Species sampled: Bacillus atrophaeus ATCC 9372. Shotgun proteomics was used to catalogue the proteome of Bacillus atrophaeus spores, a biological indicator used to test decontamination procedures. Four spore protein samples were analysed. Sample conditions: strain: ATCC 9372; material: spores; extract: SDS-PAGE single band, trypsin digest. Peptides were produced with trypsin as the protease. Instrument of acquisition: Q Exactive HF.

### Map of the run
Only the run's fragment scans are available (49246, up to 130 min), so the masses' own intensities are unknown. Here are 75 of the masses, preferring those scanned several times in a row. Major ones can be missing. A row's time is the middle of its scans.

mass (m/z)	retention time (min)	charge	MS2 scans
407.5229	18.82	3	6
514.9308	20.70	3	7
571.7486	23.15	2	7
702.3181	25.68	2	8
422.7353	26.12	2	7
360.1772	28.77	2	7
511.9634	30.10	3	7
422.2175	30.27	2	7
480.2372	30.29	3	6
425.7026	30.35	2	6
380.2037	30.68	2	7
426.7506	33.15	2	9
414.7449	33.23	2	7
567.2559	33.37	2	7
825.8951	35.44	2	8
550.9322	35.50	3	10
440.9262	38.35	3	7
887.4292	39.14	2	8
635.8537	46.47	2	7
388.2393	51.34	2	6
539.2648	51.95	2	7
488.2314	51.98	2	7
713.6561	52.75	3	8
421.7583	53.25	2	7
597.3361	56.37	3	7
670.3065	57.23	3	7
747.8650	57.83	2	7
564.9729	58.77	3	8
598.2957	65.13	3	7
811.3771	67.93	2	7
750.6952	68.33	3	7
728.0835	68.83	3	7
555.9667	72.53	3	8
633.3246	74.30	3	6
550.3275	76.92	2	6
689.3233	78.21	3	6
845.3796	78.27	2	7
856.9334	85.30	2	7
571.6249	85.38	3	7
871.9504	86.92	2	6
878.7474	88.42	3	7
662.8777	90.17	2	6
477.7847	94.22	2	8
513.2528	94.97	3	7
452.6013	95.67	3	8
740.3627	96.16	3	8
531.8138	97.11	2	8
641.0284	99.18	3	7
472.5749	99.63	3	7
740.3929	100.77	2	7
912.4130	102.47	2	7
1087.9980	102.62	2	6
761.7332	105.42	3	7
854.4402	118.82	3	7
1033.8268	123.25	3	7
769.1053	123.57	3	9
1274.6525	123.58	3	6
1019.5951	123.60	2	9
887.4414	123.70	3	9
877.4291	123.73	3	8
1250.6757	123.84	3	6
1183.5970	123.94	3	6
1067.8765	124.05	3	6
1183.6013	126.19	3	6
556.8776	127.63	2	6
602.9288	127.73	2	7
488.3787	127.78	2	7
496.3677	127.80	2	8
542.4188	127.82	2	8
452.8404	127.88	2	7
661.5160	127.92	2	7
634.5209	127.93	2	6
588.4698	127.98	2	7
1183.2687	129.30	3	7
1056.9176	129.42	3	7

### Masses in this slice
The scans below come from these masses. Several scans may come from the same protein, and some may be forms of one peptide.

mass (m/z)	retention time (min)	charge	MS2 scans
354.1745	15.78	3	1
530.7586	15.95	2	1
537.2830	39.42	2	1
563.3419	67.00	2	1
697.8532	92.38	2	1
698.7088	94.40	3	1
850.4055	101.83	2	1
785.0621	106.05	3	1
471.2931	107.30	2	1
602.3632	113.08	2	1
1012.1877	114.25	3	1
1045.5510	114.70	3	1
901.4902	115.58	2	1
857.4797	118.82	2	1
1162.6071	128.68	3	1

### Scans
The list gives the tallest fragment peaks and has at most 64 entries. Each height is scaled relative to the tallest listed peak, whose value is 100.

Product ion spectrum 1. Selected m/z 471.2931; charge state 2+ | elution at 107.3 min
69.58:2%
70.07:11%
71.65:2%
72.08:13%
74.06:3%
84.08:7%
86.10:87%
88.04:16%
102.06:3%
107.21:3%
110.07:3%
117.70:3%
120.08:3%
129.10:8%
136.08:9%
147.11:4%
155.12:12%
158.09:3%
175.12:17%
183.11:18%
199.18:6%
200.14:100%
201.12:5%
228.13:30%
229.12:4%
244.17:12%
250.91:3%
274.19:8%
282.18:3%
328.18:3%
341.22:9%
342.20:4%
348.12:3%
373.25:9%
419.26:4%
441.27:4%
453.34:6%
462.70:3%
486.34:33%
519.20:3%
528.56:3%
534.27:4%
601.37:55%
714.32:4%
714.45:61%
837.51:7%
Marked peaks:
175.12: y1
274.19: y2
373.25: y3
486.34: y4
601.37: y5
714.45: y6
228.13: b2
341.22: b3
158.09: y1-NH3
200.14: a2
342.20: internal LID
441.27: internal IDLV
72.08: imm. V
86.10: imm. L/I
88.04: imm. D
Candidates, best first:
1) NLIDLVVR, probability 99%
Source protein: Gamma-glutamyl phosphate reductase (proA, A0ABM5LVA7)

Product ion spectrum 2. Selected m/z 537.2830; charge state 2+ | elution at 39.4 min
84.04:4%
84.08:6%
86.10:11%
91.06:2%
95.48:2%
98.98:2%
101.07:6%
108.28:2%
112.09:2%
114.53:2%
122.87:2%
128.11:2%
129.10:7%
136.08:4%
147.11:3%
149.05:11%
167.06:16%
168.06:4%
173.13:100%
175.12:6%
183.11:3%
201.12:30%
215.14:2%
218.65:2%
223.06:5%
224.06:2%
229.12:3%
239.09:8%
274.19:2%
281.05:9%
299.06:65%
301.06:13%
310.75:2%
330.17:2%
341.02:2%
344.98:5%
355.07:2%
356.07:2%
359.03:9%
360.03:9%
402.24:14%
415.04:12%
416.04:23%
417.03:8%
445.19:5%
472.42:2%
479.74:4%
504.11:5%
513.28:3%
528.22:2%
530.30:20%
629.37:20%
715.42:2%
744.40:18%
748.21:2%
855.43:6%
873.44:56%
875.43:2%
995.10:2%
Marked peaks:
175.12: y1
274.19: y2
402.24: y4
530.30: y5
629.37: y6
744.40: y7
873.44: y8
201.12: b2
330.17: b3
445.19: b4
513.28: y5-NH3
855.43: y8-H2O
183.11: b2-H2O
173.13: a2
229.12: internal VE
84.04: imm. E-H2O
101.07: imm. Q
112.09: imm. R-NH3
Candidates, best first:
1) TVEDVQGAVR, probability 99%
Source protein: Gamma-glutamyl phosphate reductase (proA, A0ABM5LVA7)

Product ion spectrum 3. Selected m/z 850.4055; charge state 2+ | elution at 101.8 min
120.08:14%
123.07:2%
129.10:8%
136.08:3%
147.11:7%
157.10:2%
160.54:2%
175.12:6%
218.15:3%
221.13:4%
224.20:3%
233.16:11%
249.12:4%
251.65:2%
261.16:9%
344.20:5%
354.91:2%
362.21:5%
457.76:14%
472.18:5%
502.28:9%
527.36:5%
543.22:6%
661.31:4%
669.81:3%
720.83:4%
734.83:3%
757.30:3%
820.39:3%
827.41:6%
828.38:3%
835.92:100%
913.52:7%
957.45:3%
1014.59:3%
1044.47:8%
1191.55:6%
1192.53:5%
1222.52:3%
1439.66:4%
Marked peaks:
147.11: y1
218.15: y2
957.45: y8
1044.47: y9
1191.55: y10
669.81: y11^2+
1439.66: y12
261.16: b2
362.21: b3
129.10: y1-H2O
661.31: y11-NH3^2+
344.20: b3-H2O
233.16: a2
120.08: imm. F
Candidates, best first:
1) LFTFFSDHVEQMAK, probability 90%
Source protein: Component of the piezosome (Stressosome) (BATR1942_04320, A0ABM5LVA5)

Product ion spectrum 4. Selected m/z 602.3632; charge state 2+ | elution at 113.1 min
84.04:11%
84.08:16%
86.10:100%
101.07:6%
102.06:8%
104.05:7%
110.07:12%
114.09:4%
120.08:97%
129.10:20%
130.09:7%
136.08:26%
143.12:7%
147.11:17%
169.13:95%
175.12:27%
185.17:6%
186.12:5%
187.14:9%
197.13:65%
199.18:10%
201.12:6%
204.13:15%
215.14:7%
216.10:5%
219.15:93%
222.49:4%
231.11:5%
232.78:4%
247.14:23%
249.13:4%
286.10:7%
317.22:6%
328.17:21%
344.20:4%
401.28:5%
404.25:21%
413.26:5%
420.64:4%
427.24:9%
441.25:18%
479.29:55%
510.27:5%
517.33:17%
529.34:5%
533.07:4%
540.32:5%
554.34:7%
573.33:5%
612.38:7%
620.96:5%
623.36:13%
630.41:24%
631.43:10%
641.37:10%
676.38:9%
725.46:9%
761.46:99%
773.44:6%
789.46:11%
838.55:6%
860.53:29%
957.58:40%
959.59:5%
Marked peaks:
147.11: y1
204.13: y2
317.22: y3
404.25: y4
517.33: y5
630.41: y6
761.46: y7
860.53: y8
957.58: y9
479.29: y9^2+
247.14: b2
344.20: b3
129.10: y1-H2O
130.09: y1-NH3
186.12: y2-H2O
219.15: a2
169.13: internal VP-CO
197.13: internal VP
201.12: internal IS
328.17: internal PVM
427.24: internal VPVM
441.25: internal PVML
554.34: internal PVMLI
641.37: internal PVMLIS
84.08: imm. K-NH3
86.10: imm. L/I
104.05: imm. M
120.08: imm. F
Candidates, best first:
1) FVPVMLISIGK, probability 99%
Source protein: Oxidoreductase (BATR1942_08465, A0ABN3ZAU4)

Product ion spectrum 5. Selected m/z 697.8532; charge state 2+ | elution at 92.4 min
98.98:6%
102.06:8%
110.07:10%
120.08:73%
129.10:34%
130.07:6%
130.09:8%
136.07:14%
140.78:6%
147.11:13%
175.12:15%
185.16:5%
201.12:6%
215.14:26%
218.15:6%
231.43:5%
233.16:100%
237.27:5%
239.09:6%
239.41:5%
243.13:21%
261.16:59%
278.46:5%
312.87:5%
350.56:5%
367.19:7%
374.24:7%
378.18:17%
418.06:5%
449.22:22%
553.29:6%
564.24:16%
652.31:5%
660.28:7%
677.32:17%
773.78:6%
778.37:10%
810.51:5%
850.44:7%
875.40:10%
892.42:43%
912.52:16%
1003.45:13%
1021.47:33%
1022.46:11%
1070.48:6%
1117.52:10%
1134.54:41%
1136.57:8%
Marked peaks:
147.11: y1
218.15: y2
378.18: y3
449.22: y4
564.24: y5
677.32: y6
778.37: y7
892.42: y8
1021.47: y9
1134.54: y10
261.16: b2
374.24: b3
129.10: y1-H2O
130.09: y1-NH3
201.12: y2-NH3
875.40: y8-NH3
1003.45: y9-H2O
1117.52: y10-NH3
233.16: a2
215.14: internal TL
243.13: internal LE
102.06: imm. E
120.08: imm. F
Candidates, best first:
1) FILENTLDAC[Carbamidomethyl]AK, probability 99%
Source protein: Component of the piezosome (Stressosome) (BATR1942_04320, A0ABM5LVA5)

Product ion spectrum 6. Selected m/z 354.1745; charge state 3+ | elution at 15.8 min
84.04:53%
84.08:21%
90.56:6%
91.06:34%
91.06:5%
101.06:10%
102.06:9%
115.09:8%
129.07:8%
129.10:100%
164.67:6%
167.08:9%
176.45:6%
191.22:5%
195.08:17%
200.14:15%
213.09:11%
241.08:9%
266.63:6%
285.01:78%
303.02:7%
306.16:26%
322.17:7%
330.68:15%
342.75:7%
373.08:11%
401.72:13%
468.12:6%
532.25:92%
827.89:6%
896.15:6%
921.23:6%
Marked peaks:
306.16: y2
532.25: y4
266.63: y4^2+
330.68: y5^2+
401.72: y7^2+
322.17: y5-NH3^2+
241.08: b2-H2O
102.06: a1
84.04: imm. E-H2O
84.08: imm. K-NH3
Candidates, best first:
1) EEAAKPEMR, probability 99%
Source protein: DUF378 domain-containing protein (BATR1942_13535, A0ABM5M0D4)

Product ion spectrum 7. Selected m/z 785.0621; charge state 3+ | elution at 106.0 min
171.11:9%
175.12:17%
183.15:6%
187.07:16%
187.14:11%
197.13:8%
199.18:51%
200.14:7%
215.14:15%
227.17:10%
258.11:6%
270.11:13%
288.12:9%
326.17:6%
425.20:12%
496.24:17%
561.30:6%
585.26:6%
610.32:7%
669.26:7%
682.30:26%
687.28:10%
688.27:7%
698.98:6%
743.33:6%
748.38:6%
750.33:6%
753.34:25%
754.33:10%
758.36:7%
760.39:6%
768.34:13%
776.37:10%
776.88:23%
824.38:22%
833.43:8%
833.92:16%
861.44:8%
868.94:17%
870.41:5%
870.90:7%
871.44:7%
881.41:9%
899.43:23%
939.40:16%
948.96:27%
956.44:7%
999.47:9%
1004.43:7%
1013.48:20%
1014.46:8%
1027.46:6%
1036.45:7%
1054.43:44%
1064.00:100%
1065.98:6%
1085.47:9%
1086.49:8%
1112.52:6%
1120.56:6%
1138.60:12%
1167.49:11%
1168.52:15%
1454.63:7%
Marked peaks:
175.12: y1
748.38: y6
610.32: y10^2+
776.88: y13^2+
833.43: y14^2+
868.94: y15^2+
948.96: y16^2+
1013.48: y17^2+
1064.00: y18^2+
1120.56: y19^2+
227.17: b2
199.18: a2
Candidates, best first:
1) LITEC[Carbamidomethyl]AIFADRSDITEEITR, probability 99%
Source protein: YicC family protein (BATR1942_05625, A0ABN3Z9C6)

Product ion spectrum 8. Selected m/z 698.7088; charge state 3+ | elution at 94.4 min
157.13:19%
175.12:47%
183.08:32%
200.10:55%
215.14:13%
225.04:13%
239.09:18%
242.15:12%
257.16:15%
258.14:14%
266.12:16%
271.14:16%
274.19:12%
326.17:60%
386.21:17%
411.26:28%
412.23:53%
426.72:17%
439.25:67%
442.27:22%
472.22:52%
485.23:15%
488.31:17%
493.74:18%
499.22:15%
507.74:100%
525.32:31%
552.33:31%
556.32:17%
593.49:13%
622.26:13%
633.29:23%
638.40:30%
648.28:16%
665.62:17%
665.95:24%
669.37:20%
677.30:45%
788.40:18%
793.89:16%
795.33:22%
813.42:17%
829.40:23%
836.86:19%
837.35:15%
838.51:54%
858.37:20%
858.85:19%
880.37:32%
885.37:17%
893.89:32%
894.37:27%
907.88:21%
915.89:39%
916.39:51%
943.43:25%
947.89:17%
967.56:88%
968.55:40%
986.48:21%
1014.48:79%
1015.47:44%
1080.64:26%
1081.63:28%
Marked peaks:
412.23: y3
525.32: y4
638.40: y5
838.51: y7
967.56: y8
1080.64: y9
386.21: b3
669.37: b6
829.40: b7
943.43: b8
472.22: b8^2+
1014.48: b9
507.74: b9^2+
257.16: y2-H2O
258.14: y2-NH3
986.48: a9
Candidates, best first:
1) TQRPSVC[Carbamidomethyl]NAIESLLIHQK, probability 99%
Source protein: Gamma-glutamyl phosphate reductase (proA, A0ABM5LVA7)

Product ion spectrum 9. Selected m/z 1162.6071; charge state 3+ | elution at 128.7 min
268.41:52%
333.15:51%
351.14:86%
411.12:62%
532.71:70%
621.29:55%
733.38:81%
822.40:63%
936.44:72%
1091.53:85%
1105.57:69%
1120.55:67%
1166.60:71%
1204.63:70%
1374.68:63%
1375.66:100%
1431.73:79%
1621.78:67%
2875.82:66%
Marked peaks: none
Candidates, best first: not identified

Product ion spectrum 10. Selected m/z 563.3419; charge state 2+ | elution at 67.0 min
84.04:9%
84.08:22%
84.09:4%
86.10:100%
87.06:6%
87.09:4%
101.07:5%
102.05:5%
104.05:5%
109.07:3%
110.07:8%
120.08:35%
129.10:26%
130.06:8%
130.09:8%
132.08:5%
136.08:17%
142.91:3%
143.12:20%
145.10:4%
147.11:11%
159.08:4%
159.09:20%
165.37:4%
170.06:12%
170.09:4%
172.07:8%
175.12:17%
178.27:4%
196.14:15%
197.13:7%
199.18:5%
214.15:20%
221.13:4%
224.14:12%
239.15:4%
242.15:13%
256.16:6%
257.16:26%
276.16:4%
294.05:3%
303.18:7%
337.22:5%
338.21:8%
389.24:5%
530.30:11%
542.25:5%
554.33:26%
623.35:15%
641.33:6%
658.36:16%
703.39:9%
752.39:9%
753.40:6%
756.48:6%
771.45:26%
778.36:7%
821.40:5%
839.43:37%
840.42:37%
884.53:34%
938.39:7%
Marked peaks:
175.12: y1
303.18: y2
530.30: y4
658.36: y5
771.45: y6
884.53: y7
242.15: b2
641.33: y5-NH3
224.14: b2-H2O
337.22: b3-H2O
338.21: b3-NH3
101.07: a1
214.15: a2
554.33: prec-H2O^2+
84.04: imm. Q-NH3
86.10: imm. L/I
87.06: imm. N
Candidates, best first:
1) QIILQNIQR, probability 99%
Source protein: YicC family protein (BATR1942_05625, A0ABN3Z9C6)

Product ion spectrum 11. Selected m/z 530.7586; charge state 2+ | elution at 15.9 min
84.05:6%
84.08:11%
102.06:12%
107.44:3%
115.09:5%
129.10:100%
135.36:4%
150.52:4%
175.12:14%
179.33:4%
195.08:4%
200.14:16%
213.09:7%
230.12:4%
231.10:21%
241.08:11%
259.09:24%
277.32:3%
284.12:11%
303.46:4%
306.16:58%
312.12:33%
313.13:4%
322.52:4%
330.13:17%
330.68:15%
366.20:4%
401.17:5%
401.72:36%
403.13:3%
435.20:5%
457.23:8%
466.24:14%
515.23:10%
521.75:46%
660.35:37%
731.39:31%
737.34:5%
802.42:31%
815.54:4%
The same neutral mass as scan 6, in a different charge state and at about the same time. Recurring here: scan 6's y2, y5^2+ and y7^2+.
Marked peaks:
175.12: y1
306.16: y2
435.20: y3
660.35: y5
330.68: y5^2+
731.39: y6
366.20: y6^2+
802.42: y7
401.72: y7^2+
466.24: y8^2+
259.09: b2
330.13: b3
401.17: b4
515.23: y4-NH3
457.23: y8-H2O^2+
241.08: b2-H2O
312.12: b3-H2O
737.34: b7-H2O
102.06: a1
231.10: a2
521.75: prec-H2O^2+
200.14: internal AK
84.05: imm. E-H2O
84.08: imm. K-NH3
Candidates, best first:
1) EEAAKPEMR, probability 99%
Source protein: DUF378 domain-containing protein (BATR1942_13535, A0ABM5M0D4)

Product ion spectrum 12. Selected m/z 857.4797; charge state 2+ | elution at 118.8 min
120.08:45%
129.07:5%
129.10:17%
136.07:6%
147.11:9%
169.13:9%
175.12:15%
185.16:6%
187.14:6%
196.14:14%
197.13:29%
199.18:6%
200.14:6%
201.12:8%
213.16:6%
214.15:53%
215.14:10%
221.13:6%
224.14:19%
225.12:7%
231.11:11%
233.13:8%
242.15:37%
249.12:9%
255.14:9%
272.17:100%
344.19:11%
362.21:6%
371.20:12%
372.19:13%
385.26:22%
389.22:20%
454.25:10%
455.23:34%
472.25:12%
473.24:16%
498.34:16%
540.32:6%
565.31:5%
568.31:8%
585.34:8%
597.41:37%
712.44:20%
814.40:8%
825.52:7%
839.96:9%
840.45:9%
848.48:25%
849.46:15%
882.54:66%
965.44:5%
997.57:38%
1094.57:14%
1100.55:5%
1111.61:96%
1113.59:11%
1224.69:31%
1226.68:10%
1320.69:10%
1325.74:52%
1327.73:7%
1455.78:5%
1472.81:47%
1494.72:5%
Marked peaks:
175.12: y1
272.17: y2
385.26: y3
498.34: y4
597.41: y5
712.44: y6
825.52: y7
882.54: y8
997.57: y9
1111.61: y10
1224.69: y11
1325.74: y12
1472.81: y13
242.15: b2
389.22: b3
255.14: y2-NH3
1455.78: y13-NH3
224.14: b2-H2O
225.12: b2-NH3
371.20: b3-H2O
372.19: b3-NH3
472.25: b4-H2O
473.24: b4-NH3
585.34: b5-H2O
814.40: b7-H2O
214.15: a2
848.48: prec-H2O^2+
185.16: internal VL-CO
187.14: internal TL-CO
197.13: internal TL-H2O
213.16: internal VL
215.14: internal TL
221.13: internal FT-CO
231.11: internal FT-H2O
249.12: internal FT
344.19: internal LFT-H2O
362.21: internal LFT
120.08: imm. F
Candidates, best first:
1) QLFTLNDGLDVLIPR, probability 99%
Source protein: Gamma-glutamyl phosphate reductase (proA, A0ABM5LVA7)

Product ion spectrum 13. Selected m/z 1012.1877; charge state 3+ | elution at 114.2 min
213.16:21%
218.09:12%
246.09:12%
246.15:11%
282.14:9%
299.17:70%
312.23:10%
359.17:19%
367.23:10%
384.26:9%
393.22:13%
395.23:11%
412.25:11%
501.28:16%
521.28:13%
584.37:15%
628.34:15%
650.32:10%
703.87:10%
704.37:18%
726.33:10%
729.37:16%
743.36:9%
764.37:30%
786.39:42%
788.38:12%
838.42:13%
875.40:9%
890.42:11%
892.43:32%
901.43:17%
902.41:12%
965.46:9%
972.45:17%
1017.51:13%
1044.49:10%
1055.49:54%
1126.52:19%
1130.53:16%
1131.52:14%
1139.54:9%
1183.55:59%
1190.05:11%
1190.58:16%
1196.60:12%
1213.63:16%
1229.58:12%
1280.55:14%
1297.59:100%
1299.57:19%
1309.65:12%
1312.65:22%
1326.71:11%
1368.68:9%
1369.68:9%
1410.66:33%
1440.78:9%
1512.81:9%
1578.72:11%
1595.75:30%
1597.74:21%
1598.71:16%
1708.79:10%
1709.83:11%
Marked peaks:
246.15: y2
393.22: y3
521.28: y4
650.32: y5
764.37: y6
892.43: y7
1055.49: y8
1126.52: y9
1183.55: y10
1297.59: y11
1410.66: y12
1595.75: y14
1368.68: y24^2+
299.17: b3
412.25: b4
628.34: b6
743.36: b7
1213.63: b11
1326.71: b12
875.40: y7-NH3
1280.55: y11-NH3
1578.72: y14-NH3
1017.51: y18-NH3^2+
282.14: b3-NH3
395.23: b4-NH3
726.33: b7-NH3
838.42: b8-H2O
1196.60: b11-NH3
1312.65: b24-H2O^2+
384.26: a4
Candidates, best first:
1) QGLITDDIKQTLLGQINGAYQNEQFAR, probability 99%
Source protein: Oxidoreductase (BATR1942_08465, A0ABN3ZAU4)

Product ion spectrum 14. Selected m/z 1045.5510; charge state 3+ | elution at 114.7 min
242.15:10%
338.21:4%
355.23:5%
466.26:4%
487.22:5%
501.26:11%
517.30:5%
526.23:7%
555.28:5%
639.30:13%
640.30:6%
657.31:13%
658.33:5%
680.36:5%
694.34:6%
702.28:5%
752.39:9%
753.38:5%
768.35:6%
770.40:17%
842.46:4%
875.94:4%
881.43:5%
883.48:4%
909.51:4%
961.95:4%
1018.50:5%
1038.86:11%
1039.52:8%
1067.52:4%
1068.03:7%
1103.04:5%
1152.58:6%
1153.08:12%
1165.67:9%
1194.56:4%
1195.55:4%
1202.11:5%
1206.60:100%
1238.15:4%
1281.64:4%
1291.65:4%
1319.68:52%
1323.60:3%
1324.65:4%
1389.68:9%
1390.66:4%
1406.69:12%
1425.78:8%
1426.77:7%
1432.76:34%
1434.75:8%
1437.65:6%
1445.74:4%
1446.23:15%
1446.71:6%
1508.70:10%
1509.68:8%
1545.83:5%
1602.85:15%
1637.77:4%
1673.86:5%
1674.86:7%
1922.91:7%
Marked peaks:
517.30: y5
680.36: y6
1194.56: y11
1323.60: y12
1509.68: y14
1637.77: y15
875.94: y16^2+
1922.91: y18
961.95: y18^2+
1018.50: y19^2+
1068.03: y20^2+
1153.08: y22^2+
1238.15: y24^2+
1281.64: y25^2+
1389.68: y27^2+
1446.23: y28^2+
242.15: b2
355.23: b3
658.33: b6
338.21: b3-NH3
466.26: b4-H2O
909.51: b9-H2O
1038.86: prec-H2O^3+
Candidates, best first:
1) QIIESSAVVAVLGDLKAN[Deamidated]ENGEDVYGELAK selected as M+2, probability 60%
2) QIIESSAVVAVLGDLKANEN[Deamidated]GEDVYGELAK selected as M+2, probability 15%
3) QIIESSAVVAVLGDLKANENGEDVYGELAK selected as M+3, probability 10%
Either deamidation, or the instrument picked a heavier isotope.
Source protein: Oxidoreductase (BATR1942_08465, A0ABN3ZAU4)

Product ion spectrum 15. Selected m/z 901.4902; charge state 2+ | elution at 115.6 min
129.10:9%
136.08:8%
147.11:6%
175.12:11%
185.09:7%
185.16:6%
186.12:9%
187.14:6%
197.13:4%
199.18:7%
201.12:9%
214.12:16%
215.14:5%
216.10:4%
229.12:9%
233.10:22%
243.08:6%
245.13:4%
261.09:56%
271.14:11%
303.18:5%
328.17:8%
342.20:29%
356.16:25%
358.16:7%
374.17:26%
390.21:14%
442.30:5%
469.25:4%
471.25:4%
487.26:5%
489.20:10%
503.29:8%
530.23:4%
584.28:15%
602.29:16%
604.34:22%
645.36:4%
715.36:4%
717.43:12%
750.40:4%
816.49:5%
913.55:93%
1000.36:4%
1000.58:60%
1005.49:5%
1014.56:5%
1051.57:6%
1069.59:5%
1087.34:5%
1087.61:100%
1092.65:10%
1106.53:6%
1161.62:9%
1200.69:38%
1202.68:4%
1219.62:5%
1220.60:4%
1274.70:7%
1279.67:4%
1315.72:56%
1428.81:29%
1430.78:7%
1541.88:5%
Marked peaks:
175.12: y1
303.18: y2
390.21: y3
503.29: y4
604.34: y5
717.43: y6
816.49: y7
913.55: y8
1000.58: y9
1087.61: y10
1200.69: y11
1315.72: y12
1428.81: y13
1541.88: y14
261.09: b2
374.17: b3
487.26: b4
602.29: b5
1069.59: y10-H2O
243.08: b2-H2O
356.16: b3-H2O
469.25: b4-H2O
584.28: b5-H2O
233.10: a2
185.09: internal SP
187.14: internal IT-CO
197.13: internal PV
201.12: internal LS
215.14: internal IT
216.10: internal SQ
229.12: internal LD
245.13: internal MI
342.20: internal ILD
Candidates, best first:
1) EMILDLSSPVITLSQR, probability 99%
Source protein: Component of the piezosome (Stressosome) (BATR1942_04320, A0ABM5LVA5)

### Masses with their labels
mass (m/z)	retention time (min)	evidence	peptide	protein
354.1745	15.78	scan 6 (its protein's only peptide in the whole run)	EEAAKPEMR	DUF378 domain-containing protein (A0ABM5M0D4) (rests on one peptide)
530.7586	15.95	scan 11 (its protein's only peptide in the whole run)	EEAAKPEMR	DUF378 domain-containing protein (A0ABM5M0D4) (rests on one peptide)
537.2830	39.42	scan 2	TVEDVQGAVR	proA
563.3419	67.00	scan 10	QIILQNIQR	YicC family protein (A0ABN3Z9C6)
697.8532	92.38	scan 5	FILENTLDAC[Carbamidomethyl]AK	Component of the piezosome (Stressosome) (A0ABM5LVA5)
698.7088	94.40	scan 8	TQRPSVC[Carbamidomethyl]NAIESLLIHQK	proA
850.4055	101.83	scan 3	LFTFFSDHVEQMAK	Component of the piezosome (Stressosome) (A0ABM5LVA5)
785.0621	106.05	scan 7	LITEC[Carbamidomethyl]AIFADRSDITEEITR	YicC family protein (A0ABN3Z9C6)
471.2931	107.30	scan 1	NLIDLVVR	proA
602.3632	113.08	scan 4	FVPVMLISIGK	Oxidoreductase (A0ABN3ZAU4)
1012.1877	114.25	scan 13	QGLITDDIKQTLLGQINGAYQNEQFAR	Oxidoreductase (A0ABN3ZAU4)
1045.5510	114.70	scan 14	QIIESSAVVAVLGDLKAN[Deamidated]ENGEDVYGELAK selected as M+2 (uncertain)	Oxidoreductase (A0ABN3ZAU4)
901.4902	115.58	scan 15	EMILDLSSPVITLSQR	Component of the piezosome (Stressosome) (A0ABM5LVA5)
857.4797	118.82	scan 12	QLFTLNDGLDVLIPR	proA
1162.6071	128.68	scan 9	unlabelled	-

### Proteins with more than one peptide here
- Scans 1, 2, 8 and 12: 4 peptides of Gamma-glutamyl phosphate reductase (proA, A0ABM5LVA7). These scans cover residues 188-202, 206-213, 249-266 and 320-329 of its 415 residues.
- Scans 3, 5 and 15: 3 peptides of Component of the piezosome (Stressosome) (BATR1942_04320, A0ABM5LVA5). These scans cover residues 7-20, 159-174 and 191-202 of its 277 residues.
- Scans 4, 13 and 14: 3 peptides of Oxidoreductase (BATR1942_08465, A0ABN3ZAU4). These scans cover residues 70-126 and 172-182 of its 202 residues.
- Scans 7 and 10: 2 peptides of YicC family protein (BATR1942_05625, A0ABN3Z9C6). These scans cover residues 51-59 and 205-224 of its 291 residues.